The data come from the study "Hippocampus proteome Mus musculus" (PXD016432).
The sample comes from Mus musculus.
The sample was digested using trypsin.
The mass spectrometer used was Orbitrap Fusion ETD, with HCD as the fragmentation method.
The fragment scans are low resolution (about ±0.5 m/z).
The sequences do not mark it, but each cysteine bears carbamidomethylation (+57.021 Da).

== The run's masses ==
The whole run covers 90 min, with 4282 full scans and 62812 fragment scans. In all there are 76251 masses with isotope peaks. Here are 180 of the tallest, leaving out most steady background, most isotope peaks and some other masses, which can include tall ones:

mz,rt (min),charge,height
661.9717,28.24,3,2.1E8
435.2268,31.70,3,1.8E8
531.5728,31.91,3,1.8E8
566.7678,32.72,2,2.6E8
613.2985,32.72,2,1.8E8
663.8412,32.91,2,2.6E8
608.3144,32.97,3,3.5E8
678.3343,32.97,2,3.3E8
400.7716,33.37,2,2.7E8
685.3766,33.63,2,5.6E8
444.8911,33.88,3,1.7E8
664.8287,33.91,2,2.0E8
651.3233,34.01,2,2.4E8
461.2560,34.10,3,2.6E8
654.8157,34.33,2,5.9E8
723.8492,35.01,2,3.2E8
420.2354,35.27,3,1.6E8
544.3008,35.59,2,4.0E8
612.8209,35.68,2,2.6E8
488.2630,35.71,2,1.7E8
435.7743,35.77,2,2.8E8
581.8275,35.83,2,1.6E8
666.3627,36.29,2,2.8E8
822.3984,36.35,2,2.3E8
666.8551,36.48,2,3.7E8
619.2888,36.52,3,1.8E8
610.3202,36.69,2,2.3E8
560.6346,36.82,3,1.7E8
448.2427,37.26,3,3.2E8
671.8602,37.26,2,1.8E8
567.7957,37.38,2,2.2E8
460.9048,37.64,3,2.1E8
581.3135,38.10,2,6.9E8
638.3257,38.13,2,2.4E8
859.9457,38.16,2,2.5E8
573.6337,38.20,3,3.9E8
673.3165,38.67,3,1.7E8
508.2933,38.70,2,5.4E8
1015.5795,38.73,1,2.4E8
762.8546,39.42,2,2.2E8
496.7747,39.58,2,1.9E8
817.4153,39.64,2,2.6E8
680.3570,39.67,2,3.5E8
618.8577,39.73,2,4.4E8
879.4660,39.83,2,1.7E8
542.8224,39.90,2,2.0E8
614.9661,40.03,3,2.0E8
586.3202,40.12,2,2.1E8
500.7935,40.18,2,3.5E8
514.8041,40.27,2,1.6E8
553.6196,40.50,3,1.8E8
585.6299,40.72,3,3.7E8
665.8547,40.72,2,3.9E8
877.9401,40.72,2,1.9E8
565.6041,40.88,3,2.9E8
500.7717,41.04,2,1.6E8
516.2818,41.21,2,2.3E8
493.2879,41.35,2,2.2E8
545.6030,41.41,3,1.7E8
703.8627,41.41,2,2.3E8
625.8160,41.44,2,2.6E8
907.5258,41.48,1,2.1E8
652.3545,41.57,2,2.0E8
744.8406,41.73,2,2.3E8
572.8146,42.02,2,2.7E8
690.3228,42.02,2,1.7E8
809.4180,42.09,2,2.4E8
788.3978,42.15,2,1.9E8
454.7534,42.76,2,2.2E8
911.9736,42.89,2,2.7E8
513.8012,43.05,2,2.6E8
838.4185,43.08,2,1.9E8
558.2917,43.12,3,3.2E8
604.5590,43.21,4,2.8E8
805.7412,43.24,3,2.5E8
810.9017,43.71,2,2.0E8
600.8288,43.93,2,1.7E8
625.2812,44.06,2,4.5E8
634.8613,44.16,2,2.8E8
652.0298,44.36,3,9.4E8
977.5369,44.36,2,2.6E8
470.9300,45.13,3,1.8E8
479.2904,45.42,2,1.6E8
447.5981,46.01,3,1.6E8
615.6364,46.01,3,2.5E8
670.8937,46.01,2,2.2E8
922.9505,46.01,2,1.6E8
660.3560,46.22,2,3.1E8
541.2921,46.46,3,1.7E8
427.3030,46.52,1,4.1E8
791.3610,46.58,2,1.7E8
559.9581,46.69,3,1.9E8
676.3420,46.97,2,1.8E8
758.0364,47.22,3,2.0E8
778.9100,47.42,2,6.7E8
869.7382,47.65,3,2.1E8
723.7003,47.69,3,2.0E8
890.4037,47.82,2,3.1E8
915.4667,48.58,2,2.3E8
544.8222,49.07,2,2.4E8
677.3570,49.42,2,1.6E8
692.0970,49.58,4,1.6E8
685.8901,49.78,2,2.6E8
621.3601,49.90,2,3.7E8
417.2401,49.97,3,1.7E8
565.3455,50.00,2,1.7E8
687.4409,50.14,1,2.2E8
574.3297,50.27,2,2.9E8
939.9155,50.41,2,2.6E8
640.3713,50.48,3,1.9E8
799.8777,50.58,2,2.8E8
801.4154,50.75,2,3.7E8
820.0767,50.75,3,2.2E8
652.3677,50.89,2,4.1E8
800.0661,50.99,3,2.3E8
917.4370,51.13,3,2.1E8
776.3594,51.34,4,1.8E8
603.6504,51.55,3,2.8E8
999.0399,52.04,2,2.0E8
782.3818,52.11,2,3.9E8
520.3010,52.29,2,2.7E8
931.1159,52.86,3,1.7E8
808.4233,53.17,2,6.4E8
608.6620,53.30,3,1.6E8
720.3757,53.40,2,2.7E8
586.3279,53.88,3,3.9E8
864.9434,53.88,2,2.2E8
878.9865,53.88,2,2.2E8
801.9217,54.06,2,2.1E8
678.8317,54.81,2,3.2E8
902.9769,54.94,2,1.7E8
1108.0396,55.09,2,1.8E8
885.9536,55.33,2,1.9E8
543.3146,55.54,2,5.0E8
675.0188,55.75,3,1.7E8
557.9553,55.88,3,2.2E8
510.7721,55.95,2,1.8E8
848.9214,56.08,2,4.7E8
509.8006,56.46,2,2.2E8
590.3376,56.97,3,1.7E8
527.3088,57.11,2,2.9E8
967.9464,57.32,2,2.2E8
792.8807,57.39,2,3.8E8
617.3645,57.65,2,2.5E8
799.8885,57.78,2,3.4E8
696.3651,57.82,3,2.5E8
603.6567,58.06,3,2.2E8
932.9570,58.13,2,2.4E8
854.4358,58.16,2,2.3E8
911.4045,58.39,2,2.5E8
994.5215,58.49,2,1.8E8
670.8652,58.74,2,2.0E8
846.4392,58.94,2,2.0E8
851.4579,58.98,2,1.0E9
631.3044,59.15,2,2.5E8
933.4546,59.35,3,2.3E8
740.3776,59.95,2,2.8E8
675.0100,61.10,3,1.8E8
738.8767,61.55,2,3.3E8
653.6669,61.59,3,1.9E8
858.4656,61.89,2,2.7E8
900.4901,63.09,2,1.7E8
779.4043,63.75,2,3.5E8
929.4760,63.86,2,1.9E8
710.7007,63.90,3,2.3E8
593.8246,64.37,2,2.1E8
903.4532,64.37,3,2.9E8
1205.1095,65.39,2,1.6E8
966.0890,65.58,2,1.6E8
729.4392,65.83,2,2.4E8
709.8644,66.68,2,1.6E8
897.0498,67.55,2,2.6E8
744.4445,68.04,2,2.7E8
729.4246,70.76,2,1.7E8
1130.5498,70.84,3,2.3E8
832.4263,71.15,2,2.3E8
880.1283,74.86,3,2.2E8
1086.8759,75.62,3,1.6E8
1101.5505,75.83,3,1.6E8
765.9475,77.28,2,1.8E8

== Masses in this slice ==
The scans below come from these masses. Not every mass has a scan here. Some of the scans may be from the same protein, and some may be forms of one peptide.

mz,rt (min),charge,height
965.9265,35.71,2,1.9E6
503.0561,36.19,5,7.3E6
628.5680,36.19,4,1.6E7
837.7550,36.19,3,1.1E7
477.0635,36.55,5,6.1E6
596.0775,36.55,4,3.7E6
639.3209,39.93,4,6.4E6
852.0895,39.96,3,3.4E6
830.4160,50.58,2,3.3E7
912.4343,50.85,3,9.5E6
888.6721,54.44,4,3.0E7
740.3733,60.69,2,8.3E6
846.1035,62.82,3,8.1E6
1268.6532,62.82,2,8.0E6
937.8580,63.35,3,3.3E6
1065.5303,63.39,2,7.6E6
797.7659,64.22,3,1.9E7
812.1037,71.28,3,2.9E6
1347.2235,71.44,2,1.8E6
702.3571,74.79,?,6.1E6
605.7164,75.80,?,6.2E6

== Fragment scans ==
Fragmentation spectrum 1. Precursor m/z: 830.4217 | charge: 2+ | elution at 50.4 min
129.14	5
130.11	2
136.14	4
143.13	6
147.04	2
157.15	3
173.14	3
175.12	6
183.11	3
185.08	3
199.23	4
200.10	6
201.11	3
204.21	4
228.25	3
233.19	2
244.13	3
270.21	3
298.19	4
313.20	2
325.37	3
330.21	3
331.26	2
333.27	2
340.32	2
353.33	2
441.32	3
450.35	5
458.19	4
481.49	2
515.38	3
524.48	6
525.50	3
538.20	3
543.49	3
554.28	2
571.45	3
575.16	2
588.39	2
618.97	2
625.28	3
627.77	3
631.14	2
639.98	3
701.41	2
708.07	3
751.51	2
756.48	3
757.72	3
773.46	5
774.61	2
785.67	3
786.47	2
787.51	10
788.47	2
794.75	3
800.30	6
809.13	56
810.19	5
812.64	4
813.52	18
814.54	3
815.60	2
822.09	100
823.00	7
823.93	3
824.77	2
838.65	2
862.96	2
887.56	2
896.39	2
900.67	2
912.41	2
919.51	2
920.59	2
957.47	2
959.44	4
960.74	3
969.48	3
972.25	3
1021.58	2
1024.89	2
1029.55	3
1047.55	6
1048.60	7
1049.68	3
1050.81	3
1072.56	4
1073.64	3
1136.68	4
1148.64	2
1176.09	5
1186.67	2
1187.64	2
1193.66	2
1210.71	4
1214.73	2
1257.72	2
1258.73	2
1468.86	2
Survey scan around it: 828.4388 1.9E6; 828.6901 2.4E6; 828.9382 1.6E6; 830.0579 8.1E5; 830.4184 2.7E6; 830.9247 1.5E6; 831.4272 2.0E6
Sequence: [Carbamyl]-RFQILEGPPESMGR
Estimated confidence: long shot, 35%
Not ruled out: none close
What each peak is: 175.12 [y1]; 450.35 [y4]; 773.46 [y7]; 959.44 [y9]; 1072.56 [y10]; 200.10 [b1]; 588.39 [b4]; 701.41 [b5]; 887.56 [b7]; 1210.71 [b10]; 157.15 [y1-H2O]; 330.21 [b2-NH3]; 458.19 [b3-NH3]; 813.52 [b6-NH3]; 1193.66 [b10-NH3]; 774.61 [y7 isotope]; 814.54 [b6-NH3 isotope]; 1073.64 [y10 isotope]

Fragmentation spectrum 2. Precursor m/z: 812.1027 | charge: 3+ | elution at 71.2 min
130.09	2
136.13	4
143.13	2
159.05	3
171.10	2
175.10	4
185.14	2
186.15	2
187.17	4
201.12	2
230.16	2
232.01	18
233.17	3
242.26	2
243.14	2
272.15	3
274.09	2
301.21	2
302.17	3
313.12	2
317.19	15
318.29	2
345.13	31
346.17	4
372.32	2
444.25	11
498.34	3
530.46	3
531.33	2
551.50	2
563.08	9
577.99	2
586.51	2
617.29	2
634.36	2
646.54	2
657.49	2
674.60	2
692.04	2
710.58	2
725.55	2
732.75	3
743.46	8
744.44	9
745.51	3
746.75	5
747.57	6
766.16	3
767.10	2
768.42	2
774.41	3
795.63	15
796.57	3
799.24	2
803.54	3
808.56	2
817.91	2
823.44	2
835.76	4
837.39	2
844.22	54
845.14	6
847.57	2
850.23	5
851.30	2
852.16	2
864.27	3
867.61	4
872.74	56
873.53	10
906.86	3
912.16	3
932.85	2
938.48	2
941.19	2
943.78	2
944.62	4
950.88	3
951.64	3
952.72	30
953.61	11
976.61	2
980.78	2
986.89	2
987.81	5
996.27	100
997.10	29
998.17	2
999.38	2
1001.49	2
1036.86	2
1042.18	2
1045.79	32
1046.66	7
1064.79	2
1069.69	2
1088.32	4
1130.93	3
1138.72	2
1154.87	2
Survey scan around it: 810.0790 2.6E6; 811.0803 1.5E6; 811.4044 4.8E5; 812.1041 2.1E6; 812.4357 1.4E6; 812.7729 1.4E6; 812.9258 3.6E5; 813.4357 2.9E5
Sequence: [Carbamyl]-MGLVSCGPPPQLPLAQIFGRPR
Estimated confidence: likely, 75%
Not ruled out: none close
What each peak is: 272.15 [y2]; 873.53 [y7]; 944.62 [y8]; 795.63 [y14 2+]; 844.22 [y15 2+]; 563.08 [y15 3+]; 872.74 [y16 2+]; 952.72 [y17 2+]; 996.27 [y18 2+]; 1045.79 [y19 2+]; 232.01 [b2]; 345.13 [b3]; 444.25 [b4]; 317.19 [a3]

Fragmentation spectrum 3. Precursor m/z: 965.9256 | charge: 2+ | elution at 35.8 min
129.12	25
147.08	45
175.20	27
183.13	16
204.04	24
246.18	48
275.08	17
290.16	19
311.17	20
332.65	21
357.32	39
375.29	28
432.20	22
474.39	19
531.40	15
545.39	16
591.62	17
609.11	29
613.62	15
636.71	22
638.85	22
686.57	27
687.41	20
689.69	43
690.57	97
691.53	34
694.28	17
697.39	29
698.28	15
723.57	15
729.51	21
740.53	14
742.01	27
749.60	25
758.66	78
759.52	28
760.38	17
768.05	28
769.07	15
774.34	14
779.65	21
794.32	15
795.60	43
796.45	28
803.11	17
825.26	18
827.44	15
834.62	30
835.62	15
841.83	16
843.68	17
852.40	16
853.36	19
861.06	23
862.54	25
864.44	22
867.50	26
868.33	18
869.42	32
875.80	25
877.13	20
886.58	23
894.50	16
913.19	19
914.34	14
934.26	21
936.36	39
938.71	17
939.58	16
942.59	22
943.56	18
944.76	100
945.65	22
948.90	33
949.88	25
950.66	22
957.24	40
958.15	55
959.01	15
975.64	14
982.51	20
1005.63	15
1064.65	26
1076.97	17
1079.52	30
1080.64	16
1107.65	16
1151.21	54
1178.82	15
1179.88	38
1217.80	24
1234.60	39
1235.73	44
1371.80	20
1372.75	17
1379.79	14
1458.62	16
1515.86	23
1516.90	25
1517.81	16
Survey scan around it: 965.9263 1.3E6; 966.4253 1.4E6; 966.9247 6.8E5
Sequence: [Carbamyl]-CEVQHGIDDSSDAVEVK
Estimated confidence: very likely, 90%
Not ruled out: none close
What each peak is: 147.08 [y1]; 246.18 [y2]; 375.29 [y3]; 474.39 [y4]; 545.39 [y5]; 1064.65 [y10]; 1234.60 [y12]; 1371.80 [y13]; 686.57 [y13 2+]; 864.44 [y16 2+]; 204.04 [b1]; 432.20 [b3]; 697.39 [b5]; 867.50 [b7]; 982.51 [b8]; 129.12 [y1-H2O]; 1079.52 [b9-H2O]; 957.24 [p-H2O 2+]; 698.28 [b5 isotope]; 868.33 [b7 isotope]; 1080.64 [b9-H2O isotope]; 1372.75 [y13 isotope]

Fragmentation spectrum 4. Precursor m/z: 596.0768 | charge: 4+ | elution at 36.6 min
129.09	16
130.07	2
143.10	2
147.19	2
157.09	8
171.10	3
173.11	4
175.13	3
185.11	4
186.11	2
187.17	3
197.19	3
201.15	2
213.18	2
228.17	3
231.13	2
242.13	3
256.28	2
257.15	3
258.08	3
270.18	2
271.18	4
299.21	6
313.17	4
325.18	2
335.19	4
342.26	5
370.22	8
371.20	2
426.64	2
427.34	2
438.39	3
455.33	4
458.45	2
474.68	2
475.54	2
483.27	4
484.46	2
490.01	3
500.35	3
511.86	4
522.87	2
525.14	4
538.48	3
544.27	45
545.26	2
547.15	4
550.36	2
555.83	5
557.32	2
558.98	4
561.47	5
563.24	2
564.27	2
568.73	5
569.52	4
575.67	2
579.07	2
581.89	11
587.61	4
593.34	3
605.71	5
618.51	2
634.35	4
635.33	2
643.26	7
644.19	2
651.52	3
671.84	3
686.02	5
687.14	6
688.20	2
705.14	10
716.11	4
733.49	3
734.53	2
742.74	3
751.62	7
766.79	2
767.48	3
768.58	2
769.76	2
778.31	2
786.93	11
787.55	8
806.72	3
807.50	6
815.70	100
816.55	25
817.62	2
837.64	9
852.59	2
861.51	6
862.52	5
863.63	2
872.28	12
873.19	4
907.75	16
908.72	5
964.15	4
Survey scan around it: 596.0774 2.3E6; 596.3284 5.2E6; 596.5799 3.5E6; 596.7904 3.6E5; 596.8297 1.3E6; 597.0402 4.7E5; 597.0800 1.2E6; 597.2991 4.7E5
Sequence: GVLGGALAIPCHVHHLRPPHSR
Estimated confidence: near certain, 99%
Not ruled out: none close
What each peak is: 175.13 [y1]; 593.34 [y5]; 815.70 [y13 2+]; 544.27 [y13 3+]; 872.28 [y14 2+]; 581.89 [y14 3+]; 907.75 [y15 2+]; 705.14 [y19 3+]; 157.09 [b2]; 270.18 [b3]; 455.33 [b6]; 129.09 [a2]

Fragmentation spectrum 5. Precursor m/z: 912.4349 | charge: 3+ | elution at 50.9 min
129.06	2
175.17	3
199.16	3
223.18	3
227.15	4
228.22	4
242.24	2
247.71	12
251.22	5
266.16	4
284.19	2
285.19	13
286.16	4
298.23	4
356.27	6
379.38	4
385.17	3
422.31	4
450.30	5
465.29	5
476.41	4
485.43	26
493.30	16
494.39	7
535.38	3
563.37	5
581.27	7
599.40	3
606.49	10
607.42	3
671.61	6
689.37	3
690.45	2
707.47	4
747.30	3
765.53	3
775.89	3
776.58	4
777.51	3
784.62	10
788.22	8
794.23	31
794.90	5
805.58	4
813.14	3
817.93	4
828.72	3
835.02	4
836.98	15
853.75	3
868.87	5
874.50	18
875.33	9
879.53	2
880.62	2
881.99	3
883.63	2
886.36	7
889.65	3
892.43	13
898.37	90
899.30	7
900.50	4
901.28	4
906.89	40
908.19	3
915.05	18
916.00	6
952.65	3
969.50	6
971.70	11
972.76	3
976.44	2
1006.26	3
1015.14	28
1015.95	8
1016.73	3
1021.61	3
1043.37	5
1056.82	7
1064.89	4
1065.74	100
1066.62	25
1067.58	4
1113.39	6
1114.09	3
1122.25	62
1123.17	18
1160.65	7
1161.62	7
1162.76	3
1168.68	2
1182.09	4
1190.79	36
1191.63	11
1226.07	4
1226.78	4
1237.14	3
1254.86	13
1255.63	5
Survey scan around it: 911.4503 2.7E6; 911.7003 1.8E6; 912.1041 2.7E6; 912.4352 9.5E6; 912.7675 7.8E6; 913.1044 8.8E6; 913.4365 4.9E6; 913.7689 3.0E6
Sequence: [Carbamyl]-ALGAHLTSICTPEEQDFVNDRYR
Estimated confidence: very likely, 85%
Not ruled out: none close
What each peak is: 175.17 [y1]; 969.50 [y7]; 784.62 [y12 2+]; 835.02 [y13 2+]; 915.05 [y14 2+]; 971.70 [y15 2+]; 1015.14 [y16 2+]; 1065.74 [y17 2+]; 1122.25 [y18 2+]; 1190.79 [y19 2+]; 1226.07 [y20 2+]; 1254.86 [y21 2+]; 836.98 [y21 3+]; 874.50 [y22 3+]; 228.22 [b2]; 285.19 [b3]; 356.27 [b4]; 493.30 [b5]; 606.49 [b6]; 707.47 [b7]; 1168.68 [b11]; 788.22 [y19-H2O 3+]; 794.23 [y19 3+ or b8]; 906.89 [p-H2O 3+]; 607.42 [b6 isotope]

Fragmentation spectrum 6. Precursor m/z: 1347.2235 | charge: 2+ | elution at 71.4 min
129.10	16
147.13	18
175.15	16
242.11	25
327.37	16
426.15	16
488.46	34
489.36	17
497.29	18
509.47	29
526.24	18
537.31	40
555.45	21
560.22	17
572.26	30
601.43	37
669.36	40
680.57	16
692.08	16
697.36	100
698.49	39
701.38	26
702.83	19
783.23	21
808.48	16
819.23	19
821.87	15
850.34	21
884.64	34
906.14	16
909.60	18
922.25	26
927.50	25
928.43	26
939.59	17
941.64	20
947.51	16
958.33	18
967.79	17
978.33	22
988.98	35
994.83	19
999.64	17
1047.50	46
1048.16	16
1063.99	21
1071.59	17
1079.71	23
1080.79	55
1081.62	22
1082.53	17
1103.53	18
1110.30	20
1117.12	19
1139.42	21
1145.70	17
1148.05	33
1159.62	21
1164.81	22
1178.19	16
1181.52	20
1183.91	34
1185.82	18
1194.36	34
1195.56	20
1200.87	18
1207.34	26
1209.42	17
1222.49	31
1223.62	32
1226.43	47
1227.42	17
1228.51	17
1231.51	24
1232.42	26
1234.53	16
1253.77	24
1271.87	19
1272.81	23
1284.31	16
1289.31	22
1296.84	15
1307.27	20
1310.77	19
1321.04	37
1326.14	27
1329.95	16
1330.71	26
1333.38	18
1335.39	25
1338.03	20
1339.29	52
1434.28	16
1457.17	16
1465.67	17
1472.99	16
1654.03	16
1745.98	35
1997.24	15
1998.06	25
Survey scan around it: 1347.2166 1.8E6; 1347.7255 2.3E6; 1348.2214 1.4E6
Sequence: GASIAHCPNSNLSLSSGLLNVLEVLK
Estimated confidence: very likely, 90%
Not ruled out: none close
What each peak is: 147.13 [y1]; 488.46 [y4]; 601.43 [y5]; 927.50 [y8]; 1271.87 [y12]; 1997.24 [y19]; 1148.05 [y21 2+]; 129.10 [b2]; 537.31 [b6]; 697.36 [b7]; 1222.49 [b12]; 909.60 [y8-H2O]; 1079.71 [y10-H2O]; 1253.77 [y12-H2O]; 669.36 [a7]; 698.49 [b7 isotope]

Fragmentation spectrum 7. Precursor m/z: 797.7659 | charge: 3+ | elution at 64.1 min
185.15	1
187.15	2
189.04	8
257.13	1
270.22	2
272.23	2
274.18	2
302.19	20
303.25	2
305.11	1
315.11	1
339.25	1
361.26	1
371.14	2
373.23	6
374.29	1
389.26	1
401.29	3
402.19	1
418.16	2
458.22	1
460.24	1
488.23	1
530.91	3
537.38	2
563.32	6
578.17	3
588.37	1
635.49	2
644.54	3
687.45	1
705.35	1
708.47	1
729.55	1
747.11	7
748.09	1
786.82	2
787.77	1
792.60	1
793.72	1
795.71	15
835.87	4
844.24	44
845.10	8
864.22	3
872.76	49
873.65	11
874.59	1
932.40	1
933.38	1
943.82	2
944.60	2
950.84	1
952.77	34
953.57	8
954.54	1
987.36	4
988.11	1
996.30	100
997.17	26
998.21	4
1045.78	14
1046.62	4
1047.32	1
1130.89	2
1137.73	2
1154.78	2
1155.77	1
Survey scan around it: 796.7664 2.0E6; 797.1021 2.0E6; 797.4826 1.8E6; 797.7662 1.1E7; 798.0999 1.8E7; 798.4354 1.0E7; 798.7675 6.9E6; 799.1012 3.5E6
Sequence: MGLVSCGPPPQLPLAQIFGRPR
Estimated confidence: near certain, 99%
Not ruled out: none close
What each peak is: 944.60 [y8]; 578.17 [y10 2+]; 747.11 [y13 2+]; 795.71 [y14 2+]; 530.91 [y14 3+]; 844.24 [y15 2+]; 872.76 [y16 2+]; 952.77 [y17 2+]; 996.30 [y18 2+]; 1045.78 [y19 2+]; 1130.89 [y21 2+]; 189.04 [b2]; 302.19 [b3]; 401.29 [b4]; 402.19 [b4 isotope]

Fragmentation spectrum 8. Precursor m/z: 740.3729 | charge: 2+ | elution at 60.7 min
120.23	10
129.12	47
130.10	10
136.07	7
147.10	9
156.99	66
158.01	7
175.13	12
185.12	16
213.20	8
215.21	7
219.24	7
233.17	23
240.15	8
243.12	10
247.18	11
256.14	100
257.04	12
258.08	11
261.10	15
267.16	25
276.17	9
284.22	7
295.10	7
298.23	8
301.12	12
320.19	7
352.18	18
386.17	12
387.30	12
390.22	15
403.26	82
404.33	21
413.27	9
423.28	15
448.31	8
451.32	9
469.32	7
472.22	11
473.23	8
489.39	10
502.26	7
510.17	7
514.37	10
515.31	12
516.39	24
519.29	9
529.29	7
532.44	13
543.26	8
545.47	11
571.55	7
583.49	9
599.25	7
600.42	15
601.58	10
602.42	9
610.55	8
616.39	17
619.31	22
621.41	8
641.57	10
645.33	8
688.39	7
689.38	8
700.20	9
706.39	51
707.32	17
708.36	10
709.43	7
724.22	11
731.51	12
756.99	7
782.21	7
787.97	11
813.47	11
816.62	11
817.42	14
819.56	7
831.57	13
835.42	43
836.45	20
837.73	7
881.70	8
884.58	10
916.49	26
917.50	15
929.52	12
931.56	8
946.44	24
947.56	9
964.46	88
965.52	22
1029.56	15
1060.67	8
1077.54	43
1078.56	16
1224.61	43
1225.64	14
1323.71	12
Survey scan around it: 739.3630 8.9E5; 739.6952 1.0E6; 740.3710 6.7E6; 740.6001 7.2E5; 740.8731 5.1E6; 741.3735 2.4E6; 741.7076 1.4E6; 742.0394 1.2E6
Sequence: [Carbamyl]-IVFLEESSQQEK
Estimated confidence: very likely, 90%
Not ruled out: none close
What each peak is: 147.10 [y1]; 276.17 [y2]; 532.44 [y4]; 619.31 [y5]; 706.39 [y6]; 835.42 [y7]; 964.46 [y8]; 1077.54 [y9]; 1224.61 [y10]; 1323.71 [y11]; 156.99 [b1]; 256.14 [b2]; 403.26 [b3]; 516.39 [b4]; 645.33 [b5]; 515.31 [y4-NH3]; 688.39 [y6-H2O]; 689.38 [y6-NH3]; 817.42 [y7-H2O]; 946.44 [y8-H2O]; 129.12 [a1]; 731.51 [p-H2O 2+]; 120.23 [immonium F]; 707.32 [y6 isotope]; 836.45 [y7 isotope]; 947.56 [y8-H2O isotope]; 965.52 [y8 isotope]; 1078.56 [y9 isotope]; 1225.64 [y10 isotope]

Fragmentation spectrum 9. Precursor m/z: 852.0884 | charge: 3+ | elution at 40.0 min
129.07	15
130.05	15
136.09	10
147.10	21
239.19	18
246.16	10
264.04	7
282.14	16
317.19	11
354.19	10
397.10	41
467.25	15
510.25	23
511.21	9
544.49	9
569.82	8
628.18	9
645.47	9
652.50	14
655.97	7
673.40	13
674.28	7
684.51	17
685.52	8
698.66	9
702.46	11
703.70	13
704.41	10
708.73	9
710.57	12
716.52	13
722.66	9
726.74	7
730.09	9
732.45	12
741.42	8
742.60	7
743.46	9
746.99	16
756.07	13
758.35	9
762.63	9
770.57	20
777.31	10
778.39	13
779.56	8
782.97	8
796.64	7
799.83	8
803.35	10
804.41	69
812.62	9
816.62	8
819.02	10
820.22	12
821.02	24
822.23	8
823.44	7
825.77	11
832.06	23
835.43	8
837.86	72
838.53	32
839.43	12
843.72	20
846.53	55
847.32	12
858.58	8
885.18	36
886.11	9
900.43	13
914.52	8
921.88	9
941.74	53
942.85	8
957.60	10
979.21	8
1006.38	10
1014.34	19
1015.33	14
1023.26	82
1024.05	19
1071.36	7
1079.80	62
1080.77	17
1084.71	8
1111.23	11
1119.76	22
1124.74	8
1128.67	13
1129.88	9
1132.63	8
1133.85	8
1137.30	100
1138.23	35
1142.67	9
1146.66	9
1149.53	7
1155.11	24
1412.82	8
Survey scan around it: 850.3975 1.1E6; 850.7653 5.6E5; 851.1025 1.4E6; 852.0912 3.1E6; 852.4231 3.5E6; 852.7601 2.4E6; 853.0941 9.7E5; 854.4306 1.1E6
Sequence: [Carbamyl]-THDLYIQSHISENREEIEAVK
Estimated confidence: likely, 80%
Not ruled out: none close
What each peak is: 147.10 [y1]; 246.16 [y2]; 317.19 [y3]; 544.49 [y9 2+]; 652.50 [y11 2+]; 777.31 [y13 2+]; 821.02 [y14 2+]; 885.18 [y15 2+]; 941.74 [y16 2+]; 1023.26 [y17 2+]; 1079.80 [y18 2+]; 1137.30 [y19 2+]; 804.41 [y20 3+]; 282.14 [b2]; 397.10 [b3]; 510.25 [b4]; 673.40 [b5]; 914.52 [b7]; 569.82 [b9 2+]; 1119.76 [b18 2+]; 1155.11 [b19 2+]; 129.07 [y1-H2O]; 264.04 [b2-H2O]; 758.35 [a6 or y19 3+]; 136.09 [immonium Y]; 511.21 [b4 isotope]

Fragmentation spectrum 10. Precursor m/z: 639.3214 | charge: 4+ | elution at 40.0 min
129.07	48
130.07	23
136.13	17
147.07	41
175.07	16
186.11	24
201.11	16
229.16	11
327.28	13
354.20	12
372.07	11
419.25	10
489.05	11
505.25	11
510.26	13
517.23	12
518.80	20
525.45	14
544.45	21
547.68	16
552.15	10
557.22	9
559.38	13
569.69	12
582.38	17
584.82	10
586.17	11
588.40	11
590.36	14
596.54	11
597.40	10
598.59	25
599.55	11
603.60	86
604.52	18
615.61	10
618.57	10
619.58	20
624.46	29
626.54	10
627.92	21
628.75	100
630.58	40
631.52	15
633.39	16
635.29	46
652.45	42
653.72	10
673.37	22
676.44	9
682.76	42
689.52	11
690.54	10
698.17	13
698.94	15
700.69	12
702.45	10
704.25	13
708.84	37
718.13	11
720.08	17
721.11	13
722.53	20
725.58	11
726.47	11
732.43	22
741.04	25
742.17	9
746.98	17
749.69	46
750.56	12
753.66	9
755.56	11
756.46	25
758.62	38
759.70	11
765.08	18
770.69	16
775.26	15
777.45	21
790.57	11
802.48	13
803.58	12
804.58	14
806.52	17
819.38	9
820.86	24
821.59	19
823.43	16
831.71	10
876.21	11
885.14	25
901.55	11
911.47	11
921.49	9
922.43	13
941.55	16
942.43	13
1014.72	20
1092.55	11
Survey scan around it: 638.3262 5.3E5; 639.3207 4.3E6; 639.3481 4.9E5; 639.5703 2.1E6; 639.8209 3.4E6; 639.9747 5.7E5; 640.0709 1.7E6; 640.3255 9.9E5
Sequence: [Carbamyl]-THDLYIQSHISENREEIEAVK
Estimated confidence: likely, 80%
Not ruled out: none close
What each peak is: 147.07 [y1]; 559.38 [y5]; 652.45 [y11 2+]; 708.84 [y12 2+]; 777.45 [y13 2+]; 820.86 [y14 2+]; 885.14 [y15 2+]; 941.55 [y16 2+]; 682.76 [y17 3+]; 758.62 [y19 3+]; 510.26 [b4]; 673.37 [b5]; 626.54 [b10 2+]; 129.07 [y1-H2O]; 136.13 [immonium Y]

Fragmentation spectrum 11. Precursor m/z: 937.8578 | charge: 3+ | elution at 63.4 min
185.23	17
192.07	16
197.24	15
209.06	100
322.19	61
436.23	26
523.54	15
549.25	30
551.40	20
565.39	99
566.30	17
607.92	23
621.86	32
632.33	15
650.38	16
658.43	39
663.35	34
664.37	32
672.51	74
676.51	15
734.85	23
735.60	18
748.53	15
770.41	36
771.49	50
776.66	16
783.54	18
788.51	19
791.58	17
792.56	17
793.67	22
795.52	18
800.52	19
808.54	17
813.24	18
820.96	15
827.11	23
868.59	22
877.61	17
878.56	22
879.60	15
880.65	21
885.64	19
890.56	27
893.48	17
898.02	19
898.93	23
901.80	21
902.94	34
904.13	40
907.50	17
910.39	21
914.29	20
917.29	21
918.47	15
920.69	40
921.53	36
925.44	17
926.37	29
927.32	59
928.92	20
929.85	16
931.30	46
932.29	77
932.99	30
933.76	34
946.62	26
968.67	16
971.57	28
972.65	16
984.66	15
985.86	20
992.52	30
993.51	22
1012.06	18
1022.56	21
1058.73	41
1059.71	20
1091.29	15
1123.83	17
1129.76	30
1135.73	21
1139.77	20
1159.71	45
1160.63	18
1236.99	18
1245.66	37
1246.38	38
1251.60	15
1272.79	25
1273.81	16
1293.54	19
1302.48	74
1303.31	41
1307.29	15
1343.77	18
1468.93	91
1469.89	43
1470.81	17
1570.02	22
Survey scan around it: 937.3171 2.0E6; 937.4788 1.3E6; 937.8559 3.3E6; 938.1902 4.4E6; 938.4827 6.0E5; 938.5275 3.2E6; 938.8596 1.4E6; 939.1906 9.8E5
Sequence: AHINIQDSIHLTPVLTSSILNQIAGR
Estimated confidence: near certain, 99%
Not ruled out: none close
What each peak is: 658.43 [y6]; 771.49 [y7]; 971.57 [y9]; 1058.73 [y10]; 1159.71 [y11]; 1272.79 [y12]; 1468.93 [y14]; 734.85 [y14 2+]; 1570.02 [y15]; 1245.66 [y23 2+]; 1302.48 [y24 2+]; 322.19 [b3]; 436.23 [b4]; 549.25 [b5]; 992.52 [b9]; 1129.76 [b10]; 565.39 [b10 2+]; 621.86 [b11 2+]; 1343.77 [b12]; 672.51 [b12 2+]; 770.41 [b14 2+]; 827.11 [b15 2+]; 877.61 [b16 2+]; 776.66 [y15-H2O 2+]; 1012.06 [b19-H2O 2+]; 209.06 [b2 or y4 2+]; 868.59 [b16-H2O 2+ or y24 3+]; 932.29 [p-H2O 3+]; 972.65 [y9 isotope]; 993.51 [b9 isotope]; 1059.71 [y10 isotope]; 1160.63 [y11 isotope]; 1273.81 [y12 isotope]; 1469.89 [y14 isotope]

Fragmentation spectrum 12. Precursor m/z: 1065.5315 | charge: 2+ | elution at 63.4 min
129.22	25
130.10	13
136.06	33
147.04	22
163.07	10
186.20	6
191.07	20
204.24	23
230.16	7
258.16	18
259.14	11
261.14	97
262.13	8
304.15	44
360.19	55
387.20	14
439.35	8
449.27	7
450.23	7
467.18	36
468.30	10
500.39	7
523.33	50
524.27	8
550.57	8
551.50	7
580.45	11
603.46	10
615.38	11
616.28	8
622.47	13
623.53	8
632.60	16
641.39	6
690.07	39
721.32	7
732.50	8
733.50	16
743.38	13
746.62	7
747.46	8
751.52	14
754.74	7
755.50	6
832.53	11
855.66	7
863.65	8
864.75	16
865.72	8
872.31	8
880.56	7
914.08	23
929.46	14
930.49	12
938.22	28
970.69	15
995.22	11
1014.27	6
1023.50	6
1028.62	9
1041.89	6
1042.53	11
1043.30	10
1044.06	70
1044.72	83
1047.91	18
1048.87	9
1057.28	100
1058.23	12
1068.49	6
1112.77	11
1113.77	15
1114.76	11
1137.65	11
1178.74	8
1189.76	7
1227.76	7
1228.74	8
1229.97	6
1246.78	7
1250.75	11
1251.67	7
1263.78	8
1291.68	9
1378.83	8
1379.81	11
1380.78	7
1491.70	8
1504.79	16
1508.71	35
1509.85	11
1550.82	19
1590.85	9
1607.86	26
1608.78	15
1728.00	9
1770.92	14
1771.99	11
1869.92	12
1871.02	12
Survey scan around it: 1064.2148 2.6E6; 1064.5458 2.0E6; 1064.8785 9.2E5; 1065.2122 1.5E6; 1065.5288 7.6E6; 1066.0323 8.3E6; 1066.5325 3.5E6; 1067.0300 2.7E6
Sequence: [Carbamyl]-FLYLGDDRNIEEVYVGGK
Estimated confidence: likely, 80%
Not ruled out: none close
What each peak is: 147.04 [y1]; 204.24 [y2]; 261.14 [y3]; 360.19 [y4]; 523.33 [y5]; 622.47 [y6]; 751.52 [y7]; 880.56 [y8]; 1263.78 [y11]; 632.60 [y11 2+]; 1378.83 [y12]; 690.07 [y12 2+]; 747.46 [y13 2+]; 1550.82 [y14]; 832.53 [y15 2+]; 914.08 [y16 2+]; 970.69 [y17 2+]; 191.07 [b1]; 304.15 [b2]; 467.18 [b3]; 580.45 [b4]; 1023.50 [b8]; 1137.65 [b9]; 1250.75 [b10]; 1508.71 [b12]; 1607.86 [b13]; 1770.92 [b14]; 1869.92 [b15]; 186.20 [y2-H2O]; 449.27 [b3-H2O]; 450.23 [b3-NH3]; 1491.70 [b12-NH3]; 163.07 [a1]; 439.35 [a3]; 136.06 [immonium Y]; 468.30 [b3 isotope]; 524.27 [y5 isotope]; 1251.67 [b10 isotope]; 1509.85 [b12 isotope]; 1608.78 [b13 isotope]; 1771.99 [b14 isotope]; 1871.02 [b15 isotope]

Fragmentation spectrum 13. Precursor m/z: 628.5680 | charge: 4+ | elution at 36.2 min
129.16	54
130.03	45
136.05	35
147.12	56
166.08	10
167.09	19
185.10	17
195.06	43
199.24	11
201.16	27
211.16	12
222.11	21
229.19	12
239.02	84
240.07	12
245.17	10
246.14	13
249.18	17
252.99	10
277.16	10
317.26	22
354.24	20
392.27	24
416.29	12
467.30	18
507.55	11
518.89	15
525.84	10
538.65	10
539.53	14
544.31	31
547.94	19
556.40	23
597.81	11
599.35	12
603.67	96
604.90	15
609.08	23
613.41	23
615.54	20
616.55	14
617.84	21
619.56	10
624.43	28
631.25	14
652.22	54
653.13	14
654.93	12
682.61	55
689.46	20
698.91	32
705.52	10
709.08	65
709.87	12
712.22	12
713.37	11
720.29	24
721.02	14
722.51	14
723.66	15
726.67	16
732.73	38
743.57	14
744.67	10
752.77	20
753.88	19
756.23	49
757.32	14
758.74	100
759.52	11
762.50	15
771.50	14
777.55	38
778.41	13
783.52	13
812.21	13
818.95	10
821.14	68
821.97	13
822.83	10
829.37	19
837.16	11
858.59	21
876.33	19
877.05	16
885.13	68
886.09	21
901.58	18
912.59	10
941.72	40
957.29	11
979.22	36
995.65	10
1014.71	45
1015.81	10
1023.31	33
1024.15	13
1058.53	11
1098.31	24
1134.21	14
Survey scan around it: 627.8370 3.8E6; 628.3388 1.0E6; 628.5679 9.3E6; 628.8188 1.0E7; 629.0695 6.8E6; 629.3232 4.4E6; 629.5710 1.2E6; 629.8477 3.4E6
Sequence: THDLYIQSHISENREEIEAVK
Estimated confidence: near certain, 99%
Not ruled out: none close
What each peak is: 147.12 [y1]; 246.14 [y2]; 317.26 [y3]; 544.31 [y9 2+]; 609.08 [y10 2+]; 652.22 [y11 2+]; 709.08 [y12 2+]; 777.55 [y13 2+]; 821.14 [y14 2+]; 885.13 [y15 2+]; 941.72 [y16 2+]; 1023.31 [y17 2+]; 682.61 [y17 3+]; 758.74 [y19 3+]; 239.02 [b2]; 354.24 [b3]; 467.30 [b4]; 912.59 [b15 2+]; 1098.31 [b18 2+]; 732.73 [b18 3+]; 756.23 [b19 3+]; 129.16 [y1-H2O]; 229.19 [y2-NH3]; 211.16 [a2]; 136.05 [immonium Y]

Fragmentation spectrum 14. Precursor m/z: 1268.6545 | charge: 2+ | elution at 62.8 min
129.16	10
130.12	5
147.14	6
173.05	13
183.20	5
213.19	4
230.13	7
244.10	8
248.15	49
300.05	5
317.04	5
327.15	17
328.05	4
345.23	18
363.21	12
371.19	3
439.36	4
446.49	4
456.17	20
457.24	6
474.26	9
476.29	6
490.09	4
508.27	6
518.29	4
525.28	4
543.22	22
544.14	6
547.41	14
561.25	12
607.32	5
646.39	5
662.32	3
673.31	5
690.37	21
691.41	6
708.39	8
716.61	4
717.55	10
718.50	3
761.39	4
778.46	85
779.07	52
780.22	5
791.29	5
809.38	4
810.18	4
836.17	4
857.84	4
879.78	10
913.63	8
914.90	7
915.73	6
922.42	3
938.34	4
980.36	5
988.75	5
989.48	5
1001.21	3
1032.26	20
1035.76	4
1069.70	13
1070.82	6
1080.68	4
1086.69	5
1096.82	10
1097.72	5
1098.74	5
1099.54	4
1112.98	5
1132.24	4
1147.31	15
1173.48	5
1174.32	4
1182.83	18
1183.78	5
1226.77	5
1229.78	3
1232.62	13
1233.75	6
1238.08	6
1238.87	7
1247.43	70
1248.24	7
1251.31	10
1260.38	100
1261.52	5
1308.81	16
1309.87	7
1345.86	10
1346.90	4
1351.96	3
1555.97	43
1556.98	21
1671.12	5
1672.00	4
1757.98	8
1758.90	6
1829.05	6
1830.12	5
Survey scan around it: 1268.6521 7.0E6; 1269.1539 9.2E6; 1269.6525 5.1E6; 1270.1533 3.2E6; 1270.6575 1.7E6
Sequence: [Carbamyl]-EATESFASDPILYRPVAVALDTK
Estimated confidence: very likely, 90%
Not ruled out: none close
What each peak is: 147.14 [y1]; 248.15 [y2]; 363.21 [y3]; 476.29 [y4]; 547.41 [y5]; 646.39 [y6]; 717.55 [y7]; 913.63 [y9]; 1069.70 [y10]; 1232.62 [y11]; 1345.86 [y12]; 1555.97 [y14]; 778.46 [y14 2+]; 836.17 [y15 2+]; 1757.98 [y16]; 879.78 [y16 2+]; 1829.05 [y17]; 988.75 [y18 2+]; 1032.26 [y19 2+]; 1096.82 [y20 2+]; 1147.31 [y21 2+]; 1182.83 [y22 2+]; 173.05 [b1]; 244.10 [b2]; 474.26 [b4]; 561.25 [b5]; 708.39 [b6]; 129.16 [y1-H2O]; 230.13 [y2-H2O]; 327.15 [b3-H2O]; 456.17 [b4-H2O]; 543.22 [b5-H2O]; 690.37 [b6-H2O]; 761.39 [b7-H2O]; 1173.48 [b11-H2O]; 345.23 [b3 or y3-H2O]; 457.24 [b4-H2O isotope]; 544.14 [b5-H2O isotope]; 691.41 [b6-H2O isotope]; 718.50 [y7 isotope]; 1070.82 [y10 isotope]; 1174.32 [b11-H2O isotope]; 1233.75 [y11 isotope]; 1346.90 [y12 isotope]; 1556.98 [y14 isotope]; 1758.90 [y16 isotope]; 1830.12 [y17 isotope]

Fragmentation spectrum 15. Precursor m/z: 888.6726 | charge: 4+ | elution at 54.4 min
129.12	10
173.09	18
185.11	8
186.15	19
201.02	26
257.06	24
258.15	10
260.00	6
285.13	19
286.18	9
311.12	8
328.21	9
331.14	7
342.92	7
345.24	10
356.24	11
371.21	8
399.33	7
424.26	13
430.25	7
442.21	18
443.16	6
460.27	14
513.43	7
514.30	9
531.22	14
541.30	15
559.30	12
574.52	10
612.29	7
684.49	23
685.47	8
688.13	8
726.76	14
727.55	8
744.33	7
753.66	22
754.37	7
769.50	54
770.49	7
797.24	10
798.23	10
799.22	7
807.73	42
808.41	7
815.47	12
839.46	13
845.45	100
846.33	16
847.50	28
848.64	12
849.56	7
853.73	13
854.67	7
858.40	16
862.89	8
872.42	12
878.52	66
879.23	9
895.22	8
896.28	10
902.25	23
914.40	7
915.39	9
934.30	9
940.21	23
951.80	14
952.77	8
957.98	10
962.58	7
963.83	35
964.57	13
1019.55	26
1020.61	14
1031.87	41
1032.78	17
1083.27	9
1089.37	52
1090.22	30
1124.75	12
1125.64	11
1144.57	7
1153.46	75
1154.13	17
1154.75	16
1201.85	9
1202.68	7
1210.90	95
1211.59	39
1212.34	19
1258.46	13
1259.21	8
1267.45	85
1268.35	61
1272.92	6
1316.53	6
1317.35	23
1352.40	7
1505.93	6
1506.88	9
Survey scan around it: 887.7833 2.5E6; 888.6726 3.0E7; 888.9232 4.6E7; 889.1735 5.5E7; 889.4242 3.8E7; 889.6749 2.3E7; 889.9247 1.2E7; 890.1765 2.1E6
Sequence: unassigned

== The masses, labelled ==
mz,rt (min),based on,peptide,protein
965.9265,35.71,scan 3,[Carbamyl]-CEVQHGIDDSSDAVEVK,Bcan
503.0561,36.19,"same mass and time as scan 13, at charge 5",THDLYIQSHISENREEIEAVK,Gda
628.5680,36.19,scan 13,THDLYIQSHISENREEIEAVK,Gda
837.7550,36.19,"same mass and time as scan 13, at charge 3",THDLYIQSHISENREEIEAVK,Gda
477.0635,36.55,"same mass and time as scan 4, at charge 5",GVLGGALAIPCHVHHLRPPHSR,Bcan
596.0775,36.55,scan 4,GVLGGALAIPCHVHHLRPPHSR,Bcan
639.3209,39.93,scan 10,[Carbamyl]-THDLYIQSHISENREEIEAVK (uncertain),"Gda, if the peptide is right"
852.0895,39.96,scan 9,[Carbamyl]-THDLYIQSHISENREEIEAVK (uncertain),"Gda, if the peptide is right"
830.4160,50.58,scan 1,[Carbamyl]-RFQILEGPPESMGR (only a guess),"Gdi1, if the peptide is right"
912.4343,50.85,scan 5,[Carbamyl]-ALGAHLTSICTPEEQDFVNDRYR,Bcan
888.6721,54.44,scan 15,unknown,-
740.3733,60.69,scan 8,[Carbamyl]-IVFLEESSQQEK,Gda
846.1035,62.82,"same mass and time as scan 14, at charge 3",[Carbamyl]-EATESFASDPILYRPVAVALDTK,Pkm
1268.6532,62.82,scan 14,[Carbamyl]-EATESFASDPILYRPVAVALDTK,Pkm
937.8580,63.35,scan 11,AHINIQDSIHLTPVLTSSILNQIAGR,Srr
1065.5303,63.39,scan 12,[Carbamyl]-FLYLGDDRNIEEVYVGGK (uncertain),"Gda, if the peptide is right"
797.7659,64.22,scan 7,MGLVSCGPPPQLPLAQIFGRPR,Bcan
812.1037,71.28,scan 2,[Carbamyl]-MGLVSCGPPPQLPLAQIFGRPR (uncertain),"Bcan, if the peptide is right"
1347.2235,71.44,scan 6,GASIAHCPNSNLSLSSGLLNVLEVLK,Gda
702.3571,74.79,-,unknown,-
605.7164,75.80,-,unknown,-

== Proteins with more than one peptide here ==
- Scans 3, 4, 5 and 7: 4 peptides of Brevican core protein (Bcan, Q61361). These scans cover residues 46-67, 136-152, 694-716 and 786-807 of its 883 residues. Scan 2 may belong here too.
- Scans 6, 8 and 13: 3 peptides of Guanine deaminase (Gda, Q9R111). These scans cover residues 42-53, 232-252 and 295-320 of its 454 residues. Scans 9, 10 and 12 may belong here too.